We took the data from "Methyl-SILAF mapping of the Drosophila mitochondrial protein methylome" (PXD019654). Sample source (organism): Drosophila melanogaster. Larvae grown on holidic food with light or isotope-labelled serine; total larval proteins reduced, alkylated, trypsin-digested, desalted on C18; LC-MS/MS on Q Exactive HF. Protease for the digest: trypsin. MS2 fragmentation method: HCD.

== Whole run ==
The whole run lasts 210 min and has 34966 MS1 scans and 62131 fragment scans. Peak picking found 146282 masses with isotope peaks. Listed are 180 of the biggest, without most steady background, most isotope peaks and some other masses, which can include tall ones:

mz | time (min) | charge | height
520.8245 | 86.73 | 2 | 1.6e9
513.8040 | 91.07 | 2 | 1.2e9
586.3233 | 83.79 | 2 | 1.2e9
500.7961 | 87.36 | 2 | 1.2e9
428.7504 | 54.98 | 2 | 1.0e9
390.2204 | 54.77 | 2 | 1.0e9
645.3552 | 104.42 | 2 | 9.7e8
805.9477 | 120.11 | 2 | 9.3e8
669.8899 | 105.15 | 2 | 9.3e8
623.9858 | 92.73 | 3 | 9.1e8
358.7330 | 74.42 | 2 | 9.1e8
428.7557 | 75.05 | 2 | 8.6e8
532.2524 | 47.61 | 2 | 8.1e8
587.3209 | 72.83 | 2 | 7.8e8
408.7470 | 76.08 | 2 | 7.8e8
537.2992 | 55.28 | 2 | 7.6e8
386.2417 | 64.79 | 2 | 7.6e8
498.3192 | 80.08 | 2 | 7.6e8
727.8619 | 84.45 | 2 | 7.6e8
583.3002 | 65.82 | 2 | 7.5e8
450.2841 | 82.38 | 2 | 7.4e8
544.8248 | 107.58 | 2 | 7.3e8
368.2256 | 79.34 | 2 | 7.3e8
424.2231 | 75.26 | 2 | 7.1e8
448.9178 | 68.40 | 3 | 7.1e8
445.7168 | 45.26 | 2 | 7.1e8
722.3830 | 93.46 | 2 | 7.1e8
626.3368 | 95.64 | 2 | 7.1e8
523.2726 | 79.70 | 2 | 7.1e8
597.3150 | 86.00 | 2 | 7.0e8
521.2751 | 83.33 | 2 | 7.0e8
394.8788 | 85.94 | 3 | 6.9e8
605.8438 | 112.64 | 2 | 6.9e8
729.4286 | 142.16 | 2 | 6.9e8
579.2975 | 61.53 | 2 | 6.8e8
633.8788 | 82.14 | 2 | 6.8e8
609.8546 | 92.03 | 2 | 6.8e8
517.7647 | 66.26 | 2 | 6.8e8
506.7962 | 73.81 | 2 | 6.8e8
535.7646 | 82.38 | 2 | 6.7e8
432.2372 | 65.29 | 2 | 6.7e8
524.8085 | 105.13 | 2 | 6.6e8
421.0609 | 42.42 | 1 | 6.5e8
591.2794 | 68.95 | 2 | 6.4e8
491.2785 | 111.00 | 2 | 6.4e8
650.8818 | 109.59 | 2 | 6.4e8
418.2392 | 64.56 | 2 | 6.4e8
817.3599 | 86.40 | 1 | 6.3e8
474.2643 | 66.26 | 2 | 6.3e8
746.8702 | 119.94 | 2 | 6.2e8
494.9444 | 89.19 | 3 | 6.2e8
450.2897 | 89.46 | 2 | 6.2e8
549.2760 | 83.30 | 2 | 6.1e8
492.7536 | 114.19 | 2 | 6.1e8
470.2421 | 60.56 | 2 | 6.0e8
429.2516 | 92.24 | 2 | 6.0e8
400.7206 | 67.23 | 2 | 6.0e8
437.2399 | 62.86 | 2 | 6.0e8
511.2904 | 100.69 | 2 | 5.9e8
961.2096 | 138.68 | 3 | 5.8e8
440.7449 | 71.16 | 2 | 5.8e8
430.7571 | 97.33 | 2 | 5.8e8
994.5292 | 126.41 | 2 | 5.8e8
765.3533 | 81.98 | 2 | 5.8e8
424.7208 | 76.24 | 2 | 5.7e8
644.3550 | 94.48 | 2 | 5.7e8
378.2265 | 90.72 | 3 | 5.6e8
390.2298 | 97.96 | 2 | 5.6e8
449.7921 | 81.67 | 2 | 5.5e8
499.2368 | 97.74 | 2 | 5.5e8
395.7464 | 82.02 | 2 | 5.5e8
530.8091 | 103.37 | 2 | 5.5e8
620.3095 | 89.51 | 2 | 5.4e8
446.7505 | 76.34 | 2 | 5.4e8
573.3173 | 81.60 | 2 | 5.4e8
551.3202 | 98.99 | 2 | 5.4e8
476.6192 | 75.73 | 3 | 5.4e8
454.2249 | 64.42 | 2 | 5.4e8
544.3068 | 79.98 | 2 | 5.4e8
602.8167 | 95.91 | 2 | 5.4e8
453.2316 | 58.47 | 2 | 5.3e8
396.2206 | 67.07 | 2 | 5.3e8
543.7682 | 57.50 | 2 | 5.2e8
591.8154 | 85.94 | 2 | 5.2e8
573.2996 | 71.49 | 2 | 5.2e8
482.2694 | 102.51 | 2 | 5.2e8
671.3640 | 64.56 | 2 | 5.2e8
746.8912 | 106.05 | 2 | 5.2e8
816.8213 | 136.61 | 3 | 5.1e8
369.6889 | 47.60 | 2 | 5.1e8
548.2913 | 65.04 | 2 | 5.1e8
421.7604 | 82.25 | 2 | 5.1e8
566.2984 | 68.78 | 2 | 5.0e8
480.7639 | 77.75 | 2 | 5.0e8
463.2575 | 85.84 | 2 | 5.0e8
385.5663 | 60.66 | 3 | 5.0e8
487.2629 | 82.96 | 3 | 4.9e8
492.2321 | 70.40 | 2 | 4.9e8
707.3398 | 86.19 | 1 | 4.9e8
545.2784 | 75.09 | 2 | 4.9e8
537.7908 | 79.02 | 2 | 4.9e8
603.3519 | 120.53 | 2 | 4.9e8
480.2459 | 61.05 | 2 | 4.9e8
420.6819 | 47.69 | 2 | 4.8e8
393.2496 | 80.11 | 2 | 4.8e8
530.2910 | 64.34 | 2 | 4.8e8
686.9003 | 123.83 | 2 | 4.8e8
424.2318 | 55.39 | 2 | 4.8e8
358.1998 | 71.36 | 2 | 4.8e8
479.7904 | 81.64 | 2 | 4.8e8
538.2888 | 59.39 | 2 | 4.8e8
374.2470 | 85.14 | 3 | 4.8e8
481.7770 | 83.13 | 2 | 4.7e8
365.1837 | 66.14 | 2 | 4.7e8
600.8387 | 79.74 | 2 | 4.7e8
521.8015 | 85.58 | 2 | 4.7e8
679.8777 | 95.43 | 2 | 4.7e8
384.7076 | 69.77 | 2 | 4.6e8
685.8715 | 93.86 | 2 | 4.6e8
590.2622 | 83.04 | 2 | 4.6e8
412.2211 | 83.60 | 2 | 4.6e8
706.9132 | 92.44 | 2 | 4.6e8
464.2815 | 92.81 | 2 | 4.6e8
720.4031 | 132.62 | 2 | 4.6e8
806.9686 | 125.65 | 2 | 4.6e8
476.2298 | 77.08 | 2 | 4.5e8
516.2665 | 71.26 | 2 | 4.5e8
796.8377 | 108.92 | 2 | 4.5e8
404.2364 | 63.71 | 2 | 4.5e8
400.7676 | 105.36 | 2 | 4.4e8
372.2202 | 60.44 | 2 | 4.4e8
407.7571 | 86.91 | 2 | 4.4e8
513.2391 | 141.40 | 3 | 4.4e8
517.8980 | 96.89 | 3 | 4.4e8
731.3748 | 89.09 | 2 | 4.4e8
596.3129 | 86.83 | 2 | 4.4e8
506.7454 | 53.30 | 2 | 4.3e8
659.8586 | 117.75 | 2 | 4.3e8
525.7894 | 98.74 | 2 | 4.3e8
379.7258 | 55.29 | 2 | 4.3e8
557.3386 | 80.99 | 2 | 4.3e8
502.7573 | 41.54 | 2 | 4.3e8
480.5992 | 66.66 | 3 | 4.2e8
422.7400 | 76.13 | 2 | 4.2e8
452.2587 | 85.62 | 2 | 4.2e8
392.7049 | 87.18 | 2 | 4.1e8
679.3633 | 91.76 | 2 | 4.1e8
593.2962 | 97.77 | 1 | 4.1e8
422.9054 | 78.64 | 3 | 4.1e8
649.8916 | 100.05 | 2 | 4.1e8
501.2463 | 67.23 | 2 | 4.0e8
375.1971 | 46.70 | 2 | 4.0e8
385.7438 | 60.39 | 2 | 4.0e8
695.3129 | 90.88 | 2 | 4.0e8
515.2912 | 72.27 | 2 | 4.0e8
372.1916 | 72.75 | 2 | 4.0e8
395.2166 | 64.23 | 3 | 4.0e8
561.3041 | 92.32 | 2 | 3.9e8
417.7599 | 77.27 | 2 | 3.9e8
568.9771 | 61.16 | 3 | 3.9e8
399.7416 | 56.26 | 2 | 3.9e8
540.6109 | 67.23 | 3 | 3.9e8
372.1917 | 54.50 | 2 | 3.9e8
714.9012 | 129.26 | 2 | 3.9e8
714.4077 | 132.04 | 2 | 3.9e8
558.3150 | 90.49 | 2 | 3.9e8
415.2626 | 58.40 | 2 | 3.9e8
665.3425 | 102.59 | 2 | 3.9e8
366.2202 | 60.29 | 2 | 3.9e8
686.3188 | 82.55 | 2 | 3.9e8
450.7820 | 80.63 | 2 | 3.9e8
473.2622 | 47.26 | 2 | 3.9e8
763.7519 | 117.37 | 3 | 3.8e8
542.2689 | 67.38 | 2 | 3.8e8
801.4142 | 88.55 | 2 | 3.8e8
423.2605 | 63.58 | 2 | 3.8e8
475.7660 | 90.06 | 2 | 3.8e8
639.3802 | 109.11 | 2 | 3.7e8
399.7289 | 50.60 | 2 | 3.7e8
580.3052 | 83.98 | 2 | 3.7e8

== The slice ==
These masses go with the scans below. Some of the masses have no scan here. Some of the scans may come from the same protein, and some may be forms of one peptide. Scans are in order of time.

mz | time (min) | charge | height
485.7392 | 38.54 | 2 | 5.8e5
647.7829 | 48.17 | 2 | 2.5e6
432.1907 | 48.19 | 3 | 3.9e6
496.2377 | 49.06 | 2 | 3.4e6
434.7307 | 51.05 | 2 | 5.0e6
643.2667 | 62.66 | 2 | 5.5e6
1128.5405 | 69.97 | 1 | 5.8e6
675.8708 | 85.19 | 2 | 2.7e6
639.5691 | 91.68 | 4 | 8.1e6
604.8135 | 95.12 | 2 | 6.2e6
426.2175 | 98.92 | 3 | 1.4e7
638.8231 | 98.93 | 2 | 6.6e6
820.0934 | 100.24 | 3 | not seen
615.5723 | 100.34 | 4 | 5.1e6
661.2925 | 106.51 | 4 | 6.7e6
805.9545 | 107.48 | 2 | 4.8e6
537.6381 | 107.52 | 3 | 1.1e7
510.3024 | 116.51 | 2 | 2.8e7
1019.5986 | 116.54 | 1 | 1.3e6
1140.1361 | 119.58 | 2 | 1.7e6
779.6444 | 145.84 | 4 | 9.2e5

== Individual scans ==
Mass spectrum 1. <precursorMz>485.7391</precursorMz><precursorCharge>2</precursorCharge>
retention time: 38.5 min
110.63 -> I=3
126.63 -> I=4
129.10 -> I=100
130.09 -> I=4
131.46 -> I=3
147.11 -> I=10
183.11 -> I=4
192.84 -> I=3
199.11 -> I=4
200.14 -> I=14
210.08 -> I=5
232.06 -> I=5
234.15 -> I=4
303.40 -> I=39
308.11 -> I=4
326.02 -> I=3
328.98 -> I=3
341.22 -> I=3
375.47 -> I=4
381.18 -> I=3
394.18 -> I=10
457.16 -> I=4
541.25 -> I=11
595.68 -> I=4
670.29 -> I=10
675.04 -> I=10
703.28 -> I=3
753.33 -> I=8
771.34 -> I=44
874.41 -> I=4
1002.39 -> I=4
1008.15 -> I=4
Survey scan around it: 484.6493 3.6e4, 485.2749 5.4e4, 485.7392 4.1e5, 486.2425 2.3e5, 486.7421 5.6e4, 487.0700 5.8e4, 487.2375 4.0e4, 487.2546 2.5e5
Peptide: AKTEFC[+57.0215]SK [very strong]
Protein: COX assembly mitochondrial protein (Dmel\CG17996, Q9VJJ1)
Annotation:
147.11 y1 +K
234.15 y2 +S
394.18 y3 +C[+57.0215]
541.25 y4 +F
670.29 y5 +E
771.34 y6 +T
200.14 b2 +AK
129.10 y1-H2O
130.09 y1-NH3
753.33 y6-H2O
183.11 b2-NH3

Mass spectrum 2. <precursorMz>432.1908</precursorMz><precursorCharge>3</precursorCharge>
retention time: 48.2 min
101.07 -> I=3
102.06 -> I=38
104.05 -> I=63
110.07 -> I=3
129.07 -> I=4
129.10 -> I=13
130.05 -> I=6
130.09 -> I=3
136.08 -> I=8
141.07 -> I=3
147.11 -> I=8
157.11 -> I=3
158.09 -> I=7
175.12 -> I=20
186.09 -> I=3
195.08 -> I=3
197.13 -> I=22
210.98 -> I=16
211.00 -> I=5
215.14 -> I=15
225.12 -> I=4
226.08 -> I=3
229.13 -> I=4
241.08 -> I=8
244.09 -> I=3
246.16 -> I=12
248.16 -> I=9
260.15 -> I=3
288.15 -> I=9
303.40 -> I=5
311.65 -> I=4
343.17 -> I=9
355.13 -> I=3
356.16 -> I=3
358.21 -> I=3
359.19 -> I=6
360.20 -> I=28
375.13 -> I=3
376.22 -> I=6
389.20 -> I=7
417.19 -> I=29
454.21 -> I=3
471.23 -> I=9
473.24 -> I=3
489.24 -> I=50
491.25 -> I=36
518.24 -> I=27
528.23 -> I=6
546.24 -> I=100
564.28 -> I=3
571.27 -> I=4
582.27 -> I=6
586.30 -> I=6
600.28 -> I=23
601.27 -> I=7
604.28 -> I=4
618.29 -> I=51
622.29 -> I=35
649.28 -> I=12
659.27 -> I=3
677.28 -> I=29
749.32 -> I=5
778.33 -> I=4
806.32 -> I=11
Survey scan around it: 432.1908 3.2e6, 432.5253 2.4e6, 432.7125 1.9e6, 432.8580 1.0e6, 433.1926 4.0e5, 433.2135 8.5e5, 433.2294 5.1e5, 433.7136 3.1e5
Peptide: RMEEMEENAR [very strong]
Protein: Mitochondrial import inner membrane translocase subunit Tim10B (Tim9b, Q9Y0V3)
Annotation:
175.12 y1 +R
246.16 y2 +A
360.20 y3 +N
489.24 y4 +E
618.29 y5 +E
288.15 b2 +RM
417.19 b3 +E
546.24 b4 +E
677.28 b5 +M
806.32 b6 +E
157.11 y1-H2O
158.09 y1-NH3
229.13 y2-NH3
343.17 y3-NH3
471.23 y4-H2O
600.28 y5-H2O
528.23 b4-H2O
659.27 b5-H2O
260.15 a2
389.20 a3
518.24 a4
649.28 a5
778.33 a6
186.09 int(NA)
226.08 int(EN-H2O)
244.09 int(EN)
102.06 E immonium
104.05 M immonium

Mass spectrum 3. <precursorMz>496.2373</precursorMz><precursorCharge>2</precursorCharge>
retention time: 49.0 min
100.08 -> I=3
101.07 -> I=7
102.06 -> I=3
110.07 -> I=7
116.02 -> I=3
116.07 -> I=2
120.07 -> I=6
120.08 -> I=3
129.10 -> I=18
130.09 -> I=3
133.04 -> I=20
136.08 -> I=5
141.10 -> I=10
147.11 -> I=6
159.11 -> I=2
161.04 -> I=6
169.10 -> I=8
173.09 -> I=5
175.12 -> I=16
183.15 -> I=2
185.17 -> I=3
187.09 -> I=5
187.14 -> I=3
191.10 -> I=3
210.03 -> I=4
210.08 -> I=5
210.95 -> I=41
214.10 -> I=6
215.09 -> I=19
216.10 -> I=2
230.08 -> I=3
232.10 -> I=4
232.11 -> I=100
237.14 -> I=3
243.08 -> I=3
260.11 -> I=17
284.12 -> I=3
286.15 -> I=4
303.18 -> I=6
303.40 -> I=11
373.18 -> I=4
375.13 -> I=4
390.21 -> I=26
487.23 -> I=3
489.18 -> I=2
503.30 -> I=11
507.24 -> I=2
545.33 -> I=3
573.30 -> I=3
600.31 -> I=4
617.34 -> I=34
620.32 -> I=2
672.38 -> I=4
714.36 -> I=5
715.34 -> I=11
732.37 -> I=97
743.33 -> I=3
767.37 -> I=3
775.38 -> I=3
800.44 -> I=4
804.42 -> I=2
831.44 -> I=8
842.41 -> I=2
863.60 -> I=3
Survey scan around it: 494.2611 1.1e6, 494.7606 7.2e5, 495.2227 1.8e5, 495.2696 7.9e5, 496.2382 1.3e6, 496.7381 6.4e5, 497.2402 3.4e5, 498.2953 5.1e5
Peptide: C[+57.0215]VDNLSQR [very strong]
Protein: Mitochondrial import inner membrane translocase subunit Tim10B (Tim9b, Q9Y0V3)
Annotation:
175.12 y1 +R
303.18 y2 +Q
390.21 y3 +S
503.30 y4 +L
617.34 y5 +N
732.37 y6 +D
831.44 y7 +V
260.11 b2 +C[+57.0215]V
375.13 b3 +D
489.18 b4 +N
286.15 y2-NH3
373.18 y3-NH3
600.31 y5-NH3
714.36 y6-H2O
715.34 y6-NH3
133.04 a1
232.11 a2
487.23 precursor-H2O++
216.10 int(SQ)
230.08 int(DN)
101.07 Q immonium

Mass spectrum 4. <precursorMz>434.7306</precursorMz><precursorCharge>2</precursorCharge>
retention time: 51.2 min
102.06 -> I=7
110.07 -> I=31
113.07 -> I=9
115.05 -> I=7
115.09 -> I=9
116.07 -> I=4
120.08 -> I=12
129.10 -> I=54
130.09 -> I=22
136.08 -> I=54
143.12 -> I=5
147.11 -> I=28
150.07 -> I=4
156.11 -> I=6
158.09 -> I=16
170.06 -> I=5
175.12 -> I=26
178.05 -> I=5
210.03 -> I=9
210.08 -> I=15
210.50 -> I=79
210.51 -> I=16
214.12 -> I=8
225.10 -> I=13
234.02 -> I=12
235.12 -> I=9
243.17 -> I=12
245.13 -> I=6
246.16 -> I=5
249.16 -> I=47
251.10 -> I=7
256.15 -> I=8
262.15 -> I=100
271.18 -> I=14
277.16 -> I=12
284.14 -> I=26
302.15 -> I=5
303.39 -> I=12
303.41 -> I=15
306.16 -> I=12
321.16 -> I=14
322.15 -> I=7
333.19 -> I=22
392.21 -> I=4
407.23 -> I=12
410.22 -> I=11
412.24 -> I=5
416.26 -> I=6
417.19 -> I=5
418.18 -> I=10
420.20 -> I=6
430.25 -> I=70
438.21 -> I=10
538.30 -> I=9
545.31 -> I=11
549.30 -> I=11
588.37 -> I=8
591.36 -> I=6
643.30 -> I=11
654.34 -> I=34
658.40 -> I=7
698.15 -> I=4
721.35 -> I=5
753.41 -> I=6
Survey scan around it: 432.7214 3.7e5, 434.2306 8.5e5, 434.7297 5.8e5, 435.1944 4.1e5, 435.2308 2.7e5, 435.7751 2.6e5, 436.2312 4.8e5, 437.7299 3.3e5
Peptide: GGVSHPWK isolated at M+1 [very strong]
Protein: Cathepsin F (CtsF, Q9VN93)
Annotation:
147.11 y1 +K
333.19 y2 +W
430.25 y3 +P
654.34 y5 +SH
753.41 y6 +V
115.05 b2 +GG
214.12 b3 +V
438.21 b5 +SH
721.35 b7 +PW
129.10 y1-H2O
130.09 y1-NH3
412.24 y3-H2O
549.30 y4-H2O
420.20 b5-H2O
410.22 a5
322.15 int(SHP)
110.07 H immonium

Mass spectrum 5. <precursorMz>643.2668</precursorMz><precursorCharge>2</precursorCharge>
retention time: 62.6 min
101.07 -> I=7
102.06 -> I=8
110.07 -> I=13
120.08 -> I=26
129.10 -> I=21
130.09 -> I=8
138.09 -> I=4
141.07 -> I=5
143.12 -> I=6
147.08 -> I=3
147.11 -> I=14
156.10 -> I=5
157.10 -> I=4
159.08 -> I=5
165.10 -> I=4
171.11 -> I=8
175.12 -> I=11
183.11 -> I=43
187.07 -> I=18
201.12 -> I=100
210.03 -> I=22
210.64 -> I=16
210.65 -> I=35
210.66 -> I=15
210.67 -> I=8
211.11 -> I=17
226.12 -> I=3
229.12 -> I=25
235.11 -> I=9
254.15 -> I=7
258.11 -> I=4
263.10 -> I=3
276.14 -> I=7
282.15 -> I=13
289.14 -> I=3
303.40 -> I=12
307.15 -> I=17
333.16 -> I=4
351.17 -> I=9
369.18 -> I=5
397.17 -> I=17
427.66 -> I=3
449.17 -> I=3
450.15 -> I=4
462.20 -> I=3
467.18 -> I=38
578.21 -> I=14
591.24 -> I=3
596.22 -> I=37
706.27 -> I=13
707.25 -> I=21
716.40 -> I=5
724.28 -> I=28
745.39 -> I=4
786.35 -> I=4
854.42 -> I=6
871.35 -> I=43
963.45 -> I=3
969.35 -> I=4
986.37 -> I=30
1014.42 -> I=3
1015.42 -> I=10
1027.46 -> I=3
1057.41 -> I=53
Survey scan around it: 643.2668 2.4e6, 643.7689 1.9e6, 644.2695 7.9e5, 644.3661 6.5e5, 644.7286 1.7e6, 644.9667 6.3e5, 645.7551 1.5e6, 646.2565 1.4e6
Peptide: EVADFQEC[+57.0215]C[+57.0215]K [very strong]
Protein: COX assembly mitochondrial protein (Dmel\CG17996, Q9VJJ1)
Annotation:
147.11 y1 +K
307.15 y2 +C[+57.0215]
467.18 y3 +C[+57.0215]
596.22 y4 +E
724.28 y5 +Q
871.35 y6 +F
986.37 y7 +D
1057.41 y8 +A
229.12 b2 +EV
129.10 y1-H2O
130.09 y1-NH3
289.14 y2-H2O
449.17 y3-H2O
450.15 y3-NH3
578.21 y4-H2O
706.27 y5-H2O
707.25 y5-NH3
427.66 y6-NH3++
969.35 y7-NH3
211.11 b2-H2O
282.15 b3-H2O
397.17 b4-H2O
102.06 a1
201.12 a2
143.12 int(VA-CO)
159.08 int(AD-CO)
171.11 int(VA)
187.07 int(AD)
235.11 int(DF-CO)
258.11 int(QE)
263.10 int(DF)
276.14 int(FQ)
462.20 int(ADFQ)
101.07 Q immonium
120.08 F immonium

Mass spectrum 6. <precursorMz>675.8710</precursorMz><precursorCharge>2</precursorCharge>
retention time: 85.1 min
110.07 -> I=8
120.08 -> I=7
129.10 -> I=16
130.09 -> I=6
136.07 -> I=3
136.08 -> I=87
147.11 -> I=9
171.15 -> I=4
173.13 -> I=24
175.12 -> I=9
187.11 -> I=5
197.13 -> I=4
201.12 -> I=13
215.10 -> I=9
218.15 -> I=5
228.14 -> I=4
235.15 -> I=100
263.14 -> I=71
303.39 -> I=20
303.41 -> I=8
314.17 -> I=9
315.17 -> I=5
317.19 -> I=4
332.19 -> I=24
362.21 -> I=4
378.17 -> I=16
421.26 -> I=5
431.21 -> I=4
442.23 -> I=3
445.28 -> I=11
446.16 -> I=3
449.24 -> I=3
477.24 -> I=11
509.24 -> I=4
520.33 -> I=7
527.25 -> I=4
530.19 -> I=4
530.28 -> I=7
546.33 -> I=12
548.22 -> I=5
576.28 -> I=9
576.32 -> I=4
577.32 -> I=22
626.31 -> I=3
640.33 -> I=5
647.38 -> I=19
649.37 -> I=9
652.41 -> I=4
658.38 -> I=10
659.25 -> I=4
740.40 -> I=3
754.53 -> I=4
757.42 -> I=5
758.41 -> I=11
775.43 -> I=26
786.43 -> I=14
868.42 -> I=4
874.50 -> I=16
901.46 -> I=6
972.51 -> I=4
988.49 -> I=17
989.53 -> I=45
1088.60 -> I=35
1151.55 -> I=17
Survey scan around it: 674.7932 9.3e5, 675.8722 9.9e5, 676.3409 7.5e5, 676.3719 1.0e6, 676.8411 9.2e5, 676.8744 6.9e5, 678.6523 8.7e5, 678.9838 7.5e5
Peptide: VYVDVQTTINAK [very strong]
Protein: Mitochondrial import inner membrane translocase subunit Tim10B (Tim9b, Q9Y0V3)
Annotation:
147.11 y1 +K
218.15 y2 +A
332.19 y3 +N
445.28 y4 +I
546.33 y5 +T
647.38 y6 +T
775.43 y7 +Q
874.50 y8 +V
989.53 y9 +D
1088.60 y10 +V
263.14 b2 +VY
362.21 b3 +V
477.24 b4 +D
129.10 y1-H2O
130.09 y1-NH3
201.12 y2-NH3
315.17 y3-NH3
757.42 y7-H2O
758.41 y7-NH3
972.51 y9-NH3
235.15 a2
449.24 a4
187.11 int(VD-CO)
215.10 int(VD)
228.14 int(VQ)
314.17 int(VDV)
378.17 int(YVD)
442.23 int(VDVQ)
136.08 Y immonium
Probable second peptide in the scan: SLYSDHEVFVR (2+), giving y1 175.12, y3 421.26, y4 520.33, y5 649.37, y6 786.43, y7 901.46, y8 988.49, y9 1151.55

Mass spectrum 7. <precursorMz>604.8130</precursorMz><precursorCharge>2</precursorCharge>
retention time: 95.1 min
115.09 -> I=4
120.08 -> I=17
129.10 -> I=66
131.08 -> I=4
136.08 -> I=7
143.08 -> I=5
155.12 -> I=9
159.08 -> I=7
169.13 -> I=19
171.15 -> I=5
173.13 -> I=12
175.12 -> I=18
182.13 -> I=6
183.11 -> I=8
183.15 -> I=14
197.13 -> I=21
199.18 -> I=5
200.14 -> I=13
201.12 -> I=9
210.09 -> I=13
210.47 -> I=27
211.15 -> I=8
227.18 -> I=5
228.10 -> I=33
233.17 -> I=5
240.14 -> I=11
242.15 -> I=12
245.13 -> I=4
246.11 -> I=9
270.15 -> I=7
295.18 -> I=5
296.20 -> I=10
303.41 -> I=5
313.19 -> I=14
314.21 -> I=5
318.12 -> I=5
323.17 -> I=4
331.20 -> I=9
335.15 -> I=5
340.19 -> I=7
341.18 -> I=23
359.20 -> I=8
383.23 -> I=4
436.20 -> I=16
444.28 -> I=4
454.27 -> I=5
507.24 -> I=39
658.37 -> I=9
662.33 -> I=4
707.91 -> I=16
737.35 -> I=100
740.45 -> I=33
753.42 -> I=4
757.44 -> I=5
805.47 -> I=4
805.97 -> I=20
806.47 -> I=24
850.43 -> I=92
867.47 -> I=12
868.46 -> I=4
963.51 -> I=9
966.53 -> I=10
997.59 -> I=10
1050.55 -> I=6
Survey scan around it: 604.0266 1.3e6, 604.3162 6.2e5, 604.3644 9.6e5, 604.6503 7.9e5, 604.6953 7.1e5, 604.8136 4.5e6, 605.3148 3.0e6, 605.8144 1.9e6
Peptide: ASSILMVATC[+57.0215]R [very strong]
Protein: COX assembly mitochondrial protein (Dmel\CG17996, Q9VJJ1)
Annotation:
175.12 y1 +R
335.15 y2 +C[+57.0215]
436.20 y3 +T
507.24 y4 +A
737.35 y6 +MV
850.43 y7 +L
963.51 y8 +I
1050.55 y9 +S
159.08 b2 +AS
246.11 b3 +S
359.20 b4 +I
318.12 y2-NH3
228.10 b3-H2O
341.18 b4-H2O
454.27 b5-H2O
131.08 a2
331.20 a4
173.13 int(SI-CO)
183.11 int(SI-H2O)
199.18 int(IL-CO)
201.12 int(SI)
227.18 int(IL)
245.13 int(LM)
296.20 int(SIL-H2O)
314.21 int(SIL)

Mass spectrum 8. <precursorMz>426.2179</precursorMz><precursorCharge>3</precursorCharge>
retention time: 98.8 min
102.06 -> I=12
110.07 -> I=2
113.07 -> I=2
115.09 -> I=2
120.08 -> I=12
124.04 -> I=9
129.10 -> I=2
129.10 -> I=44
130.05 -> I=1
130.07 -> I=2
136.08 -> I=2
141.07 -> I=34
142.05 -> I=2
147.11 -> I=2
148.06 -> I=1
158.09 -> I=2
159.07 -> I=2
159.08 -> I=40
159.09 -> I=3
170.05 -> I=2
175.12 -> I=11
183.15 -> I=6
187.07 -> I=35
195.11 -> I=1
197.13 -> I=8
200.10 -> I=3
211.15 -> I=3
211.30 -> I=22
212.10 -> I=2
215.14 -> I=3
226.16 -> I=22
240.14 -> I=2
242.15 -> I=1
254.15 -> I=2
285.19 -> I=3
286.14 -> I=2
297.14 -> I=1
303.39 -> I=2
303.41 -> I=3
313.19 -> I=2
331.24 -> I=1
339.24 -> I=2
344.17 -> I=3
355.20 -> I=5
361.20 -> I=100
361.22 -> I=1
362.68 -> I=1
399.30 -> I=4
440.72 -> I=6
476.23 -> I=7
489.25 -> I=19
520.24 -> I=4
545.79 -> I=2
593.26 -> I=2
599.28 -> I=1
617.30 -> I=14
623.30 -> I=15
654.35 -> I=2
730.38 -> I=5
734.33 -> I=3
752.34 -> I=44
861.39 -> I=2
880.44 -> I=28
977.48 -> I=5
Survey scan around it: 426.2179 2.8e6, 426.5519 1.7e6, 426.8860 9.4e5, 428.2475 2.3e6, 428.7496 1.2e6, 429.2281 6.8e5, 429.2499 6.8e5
Peptide: GELPKEFDWR [very strong]
Protein: Cathepsin F (CtsF, Q9VN93)
Annotation:
175.12 y1 +R
361.20 y2 +W
476.23 y3 +D
623.30 y4 +F
752.34 y5 +E
880.44 y6 +K
440.72 y6++
977.48 y7 +P
489.25 y7++
545.79 y8++ +L
187.07 b2 +GE
654.35 b6
158.09 y1-NH3
344.17 y2-NH3
734.33 y5-H2O
254.15 b5-H2O++
159.08 a2
183.15 int(LP-CO)
211.15 int(LP)
226.16 int(PK)
339.24 int(LPK)
355.20 int(PKE)
520.24 int(KEFD)
617.30 int(PKEFD)
102.06 E immonium
120.08 F immonium
159.09 W immonium

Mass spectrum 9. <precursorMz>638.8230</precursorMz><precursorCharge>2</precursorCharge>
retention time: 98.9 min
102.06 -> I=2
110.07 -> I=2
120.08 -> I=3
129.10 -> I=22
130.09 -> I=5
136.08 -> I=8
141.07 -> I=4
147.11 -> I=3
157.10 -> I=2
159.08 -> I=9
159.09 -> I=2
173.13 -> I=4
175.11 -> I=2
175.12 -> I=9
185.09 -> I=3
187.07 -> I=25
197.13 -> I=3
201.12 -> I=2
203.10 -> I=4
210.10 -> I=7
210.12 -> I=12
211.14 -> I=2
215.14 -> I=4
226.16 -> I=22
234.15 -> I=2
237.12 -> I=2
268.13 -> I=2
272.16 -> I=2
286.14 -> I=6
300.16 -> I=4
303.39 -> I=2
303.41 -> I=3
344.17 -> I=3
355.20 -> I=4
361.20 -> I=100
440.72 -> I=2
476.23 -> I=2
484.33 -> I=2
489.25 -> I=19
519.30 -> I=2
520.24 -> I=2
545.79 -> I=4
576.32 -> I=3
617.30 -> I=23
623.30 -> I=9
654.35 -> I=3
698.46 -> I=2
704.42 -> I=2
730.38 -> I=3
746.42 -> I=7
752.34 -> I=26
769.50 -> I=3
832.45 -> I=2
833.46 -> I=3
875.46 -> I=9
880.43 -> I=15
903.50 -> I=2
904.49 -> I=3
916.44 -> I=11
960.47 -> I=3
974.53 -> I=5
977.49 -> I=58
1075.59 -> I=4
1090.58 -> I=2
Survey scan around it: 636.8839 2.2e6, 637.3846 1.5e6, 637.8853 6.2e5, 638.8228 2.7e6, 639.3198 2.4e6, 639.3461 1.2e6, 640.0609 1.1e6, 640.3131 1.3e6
Same neutral mass as scan 8, at another charge and at about the same time. Shared peaks include that scan's y3, y4, y5, y6, y6++, y7, y7++ and y8++.
Peptide: GELPKEFDWR [very strong]
Protein: Cathepsin F (CtsF, Q9VN93)
Annotation:
175.12 y1 +R
361.20 y2 +W
476.23 y3 +D
623.30 y4 +F
752.34 y5 +E
880.43 y6 +K
440.72 y6++
977.49 y7 +P
489.25 y7++
1090.58 y8 +L
545.79 y8++
187.07 b2 +GE
300.16 b3 +L
654.35 b6 +PKE
916.44 b8 +FD
344.17 y2-NH3
960.47 y7-NH3
159.08 a2
272.16 a3
211.14 int(LP)
226.16 int(PK)
355.20 int(PKE)
520.24 int(KEFD)
617.30 int(PKEFD)
102.06 E immonium
120.08 F immonium
159.09 W immonium

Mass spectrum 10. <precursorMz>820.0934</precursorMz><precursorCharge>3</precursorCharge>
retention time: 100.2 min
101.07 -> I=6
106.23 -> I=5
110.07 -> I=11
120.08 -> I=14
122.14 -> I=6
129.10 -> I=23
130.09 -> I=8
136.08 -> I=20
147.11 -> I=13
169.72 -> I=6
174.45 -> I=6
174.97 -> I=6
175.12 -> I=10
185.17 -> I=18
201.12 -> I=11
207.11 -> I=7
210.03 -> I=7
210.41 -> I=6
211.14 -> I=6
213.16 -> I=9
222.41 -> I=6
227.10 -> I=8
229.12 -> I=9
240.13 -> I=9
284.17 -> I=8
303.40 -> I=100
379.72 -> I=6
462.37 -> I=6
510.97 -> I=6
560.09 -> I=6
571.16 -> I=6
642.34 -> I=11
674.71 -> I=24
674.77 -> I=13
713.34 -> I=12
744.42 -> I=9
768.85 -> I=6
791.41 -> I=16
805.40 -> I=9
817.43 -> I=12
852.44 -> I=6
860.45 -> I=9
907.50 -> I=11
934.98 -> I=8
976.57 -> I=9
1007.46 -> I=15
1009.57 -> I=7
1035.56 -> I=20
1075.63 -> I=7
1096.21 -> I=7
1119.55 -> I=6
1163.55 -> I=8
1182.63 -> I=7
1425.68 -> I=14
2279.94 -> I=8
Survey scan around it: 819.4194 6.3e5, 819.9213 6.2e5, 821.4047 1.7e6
Peptide: KNLDHGVLVVGYGVSDYPNFHK [strong]
Protein: Cathepsin F (CtsF, Q9VN93)
Annotation:
147.11 y1 +K
284.17 y2 +H
642.34 y5 +PNF
805.40 y6 +Y
1007.46 y8 +SD
1163.55 y10 +GV
976.57 b9
1075.63 b10 +V
129.10 y1-H2O
130.09 y1-NH3
110.07 H immonium
120.08 F immonium
136.08 Y immonium

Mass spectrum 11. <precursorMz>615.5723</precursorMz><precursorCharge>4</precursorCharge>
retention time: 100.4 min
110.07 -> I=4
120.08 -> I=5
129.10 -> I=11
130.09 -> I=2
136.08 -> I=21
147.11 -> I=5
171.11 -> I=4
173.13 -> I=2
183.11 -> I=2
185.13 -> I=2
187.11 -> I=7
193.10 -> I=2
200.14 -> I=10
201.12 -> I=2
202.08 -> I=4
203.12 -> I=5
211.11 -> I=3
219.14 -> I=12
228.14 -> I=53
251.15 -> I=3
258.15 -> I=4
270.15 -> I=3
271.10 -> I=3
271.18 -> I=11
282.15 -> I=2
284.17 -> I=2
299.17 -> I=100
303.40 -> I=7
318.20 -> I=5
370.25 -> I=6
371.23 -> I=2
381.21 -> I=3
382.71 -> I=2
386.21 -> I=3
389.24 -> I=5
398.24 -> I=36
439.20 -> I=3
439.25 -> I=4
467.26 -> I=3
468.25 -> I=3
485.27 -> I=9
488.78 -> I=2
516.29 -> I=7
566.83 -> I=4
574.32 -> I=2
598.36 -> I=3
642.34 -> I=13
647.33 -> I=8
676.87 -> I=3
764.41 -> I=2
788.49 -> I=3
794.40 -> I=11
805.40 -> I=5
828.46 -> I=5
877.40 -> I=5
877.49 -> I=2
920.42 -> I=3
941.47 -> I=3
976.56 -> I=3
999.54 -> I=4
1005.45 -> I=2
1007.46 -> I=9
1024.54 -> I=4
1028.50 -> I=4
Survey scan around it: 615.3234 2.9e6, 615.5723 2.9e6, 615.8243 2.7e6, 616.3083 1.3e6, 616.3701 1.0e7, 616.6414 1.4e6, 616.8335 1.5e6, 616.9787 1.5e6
Peptide: KNLDHGVLVVGYGVSDYPNFHK isolated at M+1 [very strong]
Protein: Cathepsin F (CtsF, Q9VN93)
Annotation:
147.11 y1 +K
284.17 y2 +H
642.34 y5 +PNF
805.40 y6 +Y
920.42 y7 +D
1007.46 y8 +S
764.41 b7
382.71 b7++
877.49 b8 +L
439.25 b8++
976.56 b9 +V
488.78 b9++
566.83 b11++ +VG
676.87 b13++ +YG
129.10 y1-H2O
130.09 y1-NH3
647.33 b6-H2O
110.07 H immonium
120.08 F immonium
136.08 Y immonium

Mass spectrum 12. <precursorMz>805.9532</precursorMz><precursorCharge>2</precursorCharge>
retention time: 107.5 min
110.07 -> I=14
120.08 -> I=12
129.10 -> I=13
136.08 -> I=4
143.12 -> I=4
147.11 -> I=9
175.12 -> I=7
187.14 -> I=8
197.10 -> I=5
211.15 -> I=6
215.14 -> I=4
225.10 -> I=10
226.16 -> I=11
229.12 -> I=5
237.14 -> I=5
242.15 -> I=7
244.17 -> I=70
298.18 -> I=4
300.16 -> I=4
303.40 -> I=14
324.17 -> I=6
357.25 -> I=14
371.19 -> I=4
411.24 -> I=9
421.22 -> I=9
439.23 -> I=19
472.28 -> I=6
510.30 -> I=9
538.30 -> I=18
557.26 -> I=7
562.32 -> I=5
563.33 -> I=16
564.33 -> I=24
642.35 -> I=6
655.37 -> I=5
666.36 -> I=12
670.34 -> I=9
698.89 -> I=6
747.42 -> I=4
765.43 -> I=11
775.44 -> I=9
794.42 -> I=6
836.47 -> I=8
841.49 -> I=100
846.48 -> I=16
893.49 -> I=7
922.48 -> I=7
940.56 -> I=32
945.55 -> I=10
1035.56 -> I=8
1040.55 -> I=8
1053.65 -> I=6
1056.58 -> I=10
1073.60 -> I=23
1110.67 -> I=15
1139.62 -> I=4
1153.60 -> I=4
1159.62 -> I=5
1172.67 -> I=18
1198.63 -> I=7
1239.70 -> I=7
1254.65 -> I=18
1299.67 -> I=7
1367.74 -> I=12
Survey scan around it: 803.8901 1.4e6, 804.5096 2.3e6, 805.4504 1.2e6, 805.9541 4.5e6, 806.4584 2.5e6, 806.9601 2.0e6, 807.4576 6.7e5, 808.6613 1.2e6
Peptide: TLSHVQVAGFVDLPK [very strong]
Protein: Cathepsin F (CtsF, Q9VN93)
Annotation:
147.11 y1 +K
244.17 y2 +P
357.25 y3 +L
472.28 y4 +D
775.44 y7 +GFV
846.48 y8 +A
945.55 y9 +V
1073.60 y10 +Q
1172.67 y11 +V
655.37 y12++ +H
698.89 y13++ +S
215.14 b2 +TL
439.23 b4 +SH
538.30 b5 +V
666.36 b6 +Q
765.43 b7 +V
836.47 b8 +A
893.49 b9 +G
1040.55 b10 +F
1139.62 b11 +V
1254.65 b12 +D
1367.74 b13 +L
129.10 y1-H2O
226.16 y2-H2O
1056.58 y10-NH3
421.22 b4-H2O
747.42 b7-H2O
187.14 a2
411.24 a4
510.30 a5
197.10 int(SH-CO)
211.15 int(LP)
225.10 int(SH)
229.12 int(DL)
237.14 int(HV)
324.17 int(SHV)
110.07 H immonium
120.08 F immonium

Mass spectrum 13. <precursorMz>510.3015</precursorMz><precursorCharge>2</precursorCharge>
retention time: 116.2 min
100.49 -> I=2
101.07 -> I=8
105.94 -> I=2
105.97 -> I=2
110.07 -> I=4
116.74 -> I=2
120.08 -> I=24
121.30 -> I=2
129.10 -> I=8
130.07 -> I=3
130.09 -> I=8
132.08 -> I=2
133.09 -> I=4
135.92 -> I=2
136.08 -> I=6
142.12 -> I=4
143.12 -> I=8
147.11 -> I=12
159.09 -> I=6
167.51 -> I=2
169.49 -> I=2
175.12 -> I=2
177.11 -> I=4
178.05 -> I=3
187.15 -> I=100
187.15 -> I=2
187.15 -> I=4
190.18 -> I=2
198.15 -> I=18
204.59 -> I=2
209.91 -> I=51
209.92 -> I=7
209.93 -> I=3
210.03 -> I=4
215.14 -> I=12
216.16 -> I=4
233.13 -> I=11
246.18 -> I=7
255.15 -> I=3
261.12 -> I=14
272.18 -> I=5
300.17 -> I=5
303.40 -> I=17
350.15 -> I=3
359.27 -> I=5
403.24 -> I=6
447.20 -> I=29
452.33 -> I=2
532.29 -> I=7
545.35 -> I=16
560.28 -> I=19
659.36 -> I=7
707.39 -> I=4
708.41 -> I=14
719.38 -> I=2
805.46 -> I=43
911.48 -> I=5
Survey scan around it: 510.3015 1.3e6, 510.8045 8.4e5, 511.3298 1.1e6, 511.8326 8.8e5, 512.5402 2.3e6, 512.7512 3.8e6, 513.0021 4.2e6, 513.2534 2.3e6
Peptide: TLPYWIVK [very strong]
Protein: Cathepsin F (CtsF, Q9VN93)
Annotation:
147.11 y1 +K
246.18 y2 +V
359.27 y3 +I
545.35 y4 +W
708.41 y5 +Y
805.46 y6 +P
403.24 y6++
215.14 b2 +TL
129.10 y1-H2O
130.09 y1-NH3
187.15 a2
233.13 int(PY-CO)
261.12 int(PY)
272.18 int(WI-CO)
300.17 int(WI)
350.15 int(YW)
447.20 int(PYW)
659.36 int(PYWIV)
136.08 Y immonium
159.09 W immonium

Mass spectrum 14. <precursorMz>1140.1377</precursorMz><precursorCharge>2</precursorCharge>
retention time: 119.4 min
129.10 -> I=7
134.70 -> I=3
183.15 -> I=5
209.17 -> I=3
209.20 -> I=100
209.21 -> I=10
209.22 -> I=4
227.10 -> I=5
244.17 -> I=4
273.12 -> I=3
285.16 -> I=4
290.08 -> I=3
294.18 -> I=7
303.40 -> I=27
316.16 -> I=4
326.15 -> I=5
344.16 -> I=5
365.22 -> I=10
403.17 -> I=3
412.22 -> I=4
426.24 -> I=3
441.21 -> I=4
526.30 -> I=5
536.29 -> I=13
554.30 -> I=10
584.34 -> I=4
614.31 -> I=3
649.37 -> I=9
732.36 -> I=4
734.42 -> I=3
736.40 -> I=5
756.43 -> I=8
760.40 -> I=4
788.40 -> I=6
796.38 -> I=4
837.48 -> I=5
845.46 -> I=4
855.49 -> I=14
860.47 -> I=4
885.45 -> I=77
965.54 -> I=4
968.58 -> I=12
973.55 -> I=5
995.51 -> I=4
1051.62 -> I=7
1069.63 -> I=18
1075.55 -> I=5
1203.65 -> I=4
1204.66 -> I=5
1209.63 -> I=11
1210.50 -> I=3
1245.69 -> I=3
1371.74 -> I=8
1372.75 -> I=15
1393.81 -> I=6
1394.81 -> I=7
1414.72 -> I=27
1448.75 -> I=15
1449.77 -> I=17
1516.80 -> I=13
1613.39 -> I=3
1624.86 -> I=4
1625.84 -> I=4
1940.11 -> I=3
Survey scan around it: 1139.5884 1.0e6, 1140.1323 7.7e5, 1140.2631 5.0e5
Peptide: LKEAAATAVLTPVQPPVAGNLSM isolated at M+1 [strong]
Protein: Mitochondrial import inner membrane translocase subunit Tim10B (Tim9b, Q9Y0V3)
Annotation:
788.40 y8
885.45 y9 +P
1209.63 y12 +PVQ
584.34 b6
756.43 b8 +TA
855.49 b9 +V
968.58 b10 +L
1069.63 b11 +T
1393.81 b14 +PVQ
995.51 y10-H2O
837.48 b9-H2O
1051.62 b11-H2O
285.16 int(GNL)
294.18 int(PPV)
365.22 int(PPVA)
426.24 int(TPVQ)
536.29 int(PPVAGN)
1394.81 b14 iso1

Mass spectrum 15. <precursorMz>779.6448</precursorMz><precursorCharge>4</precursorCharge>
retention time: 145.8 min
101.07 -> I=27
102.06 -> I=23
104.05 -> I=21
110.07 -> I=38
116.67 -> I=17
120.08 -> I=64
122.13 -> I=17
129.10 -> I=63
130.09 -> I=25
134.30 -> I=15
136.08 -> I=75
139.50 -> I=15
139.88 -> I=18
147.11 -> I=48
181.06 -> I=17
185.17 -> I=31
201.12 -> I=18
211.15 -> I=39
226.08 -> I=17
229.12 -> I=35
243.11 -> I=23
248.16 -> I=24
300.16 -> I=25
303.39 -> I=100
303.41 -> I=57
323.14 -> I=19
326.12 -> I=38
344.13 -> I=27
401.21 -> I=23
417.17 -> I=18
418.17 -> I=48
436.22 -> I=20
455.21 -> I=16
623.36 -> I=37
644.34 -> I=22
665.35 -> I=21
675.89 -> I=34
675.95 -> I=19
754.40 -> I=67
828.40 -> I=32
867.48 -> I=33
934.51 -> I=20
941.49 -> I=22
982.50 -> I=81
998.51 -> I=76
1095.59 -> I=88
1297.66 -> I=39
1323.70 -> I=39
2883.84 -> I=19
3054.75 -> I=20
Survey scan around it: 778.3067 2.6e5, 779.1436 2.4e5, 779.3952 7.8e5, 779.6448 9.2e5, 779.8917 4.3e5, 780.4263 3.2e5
Peptide: no reliable match

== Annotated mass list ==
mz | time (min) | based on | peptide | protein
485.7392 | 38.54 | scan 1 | AKTEFC[+57.0215]SK | COX assembly mitochondrial protein (Q9VJJ1)
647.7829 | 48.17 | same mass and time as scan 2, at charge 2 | RMEEMEENAR | Tim9b
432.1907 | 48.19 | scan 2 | RMEEMEENAR | Tim9b
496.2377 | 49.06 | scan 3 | C[+57.0215]VDNLSQR | Tim9b
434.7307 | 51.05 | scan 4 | GGVSHPWK isolated at M+1 | CtsF
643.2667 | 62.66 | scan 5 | EVADFQEC[+57.0215]C[+57.0215]K | COX assembly mitochondrial protein (Q9VJJ1)
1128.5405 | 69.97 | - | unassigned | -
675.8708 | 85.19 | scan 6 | VYVDVQTTINAK | Tim9b
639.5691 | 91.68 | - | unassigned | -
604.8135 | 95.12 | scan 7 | ASSILMVATC[+57.0215]R | COX assembly mitochondrial protein (Q9VJJ1)
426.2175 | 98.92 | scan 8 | GELPKEFDWR | CtsF
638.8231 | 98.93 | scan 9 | GELPKEFDWR | CtsF
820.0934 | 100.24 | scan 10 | KNLDHGVLVVGYGVSDYPNFHK | CtsF
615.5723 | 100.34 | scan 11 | KNLDHGVLVVGYGVSDYPNFHK isolated at M+1 | CtsF
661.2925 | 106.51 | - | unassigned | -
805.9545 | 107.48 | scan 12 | TLSHVQVAGFVDLPK | CtsF
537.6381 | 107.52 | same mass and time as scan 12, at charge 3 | TLSHVQVAGFVDLPK | CtsF
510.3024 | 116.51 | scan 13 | TLPYWIVK | CtsF
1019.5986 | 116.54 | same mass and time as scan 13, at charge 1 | TLPYWIVK | CtsF
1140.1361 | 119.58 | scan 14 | LKEAAATAVLTPVQPPVAGNLSM isolated at M+1 | Tim9b
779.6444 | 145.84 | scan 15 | unassigned | -

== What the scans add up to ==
- Scans 1, 5 and 7: 3 peptides of COX assembly mitochondrial protein (Dmel\CG17996, Q9VJJ1). These scans cover residues 42-70 of its 118 residues.
- Scans 2, 3, 6 and 14: 4 peptides of Mitochondrial import inner membrane translocase subunit Tim10B (Tim9b, Q9Y0V3). These scans cover residues 26-33, 60-81 and 95-117 of its 117 residues.
- Scans 4, 8, 9, 10, 11, 12 and 13: 5 peptides of Cathepsin F (CtsF, Q9VN93). These scans cover residues 392-401, 494-508, 538-545 and 551-580 of its 614 residues.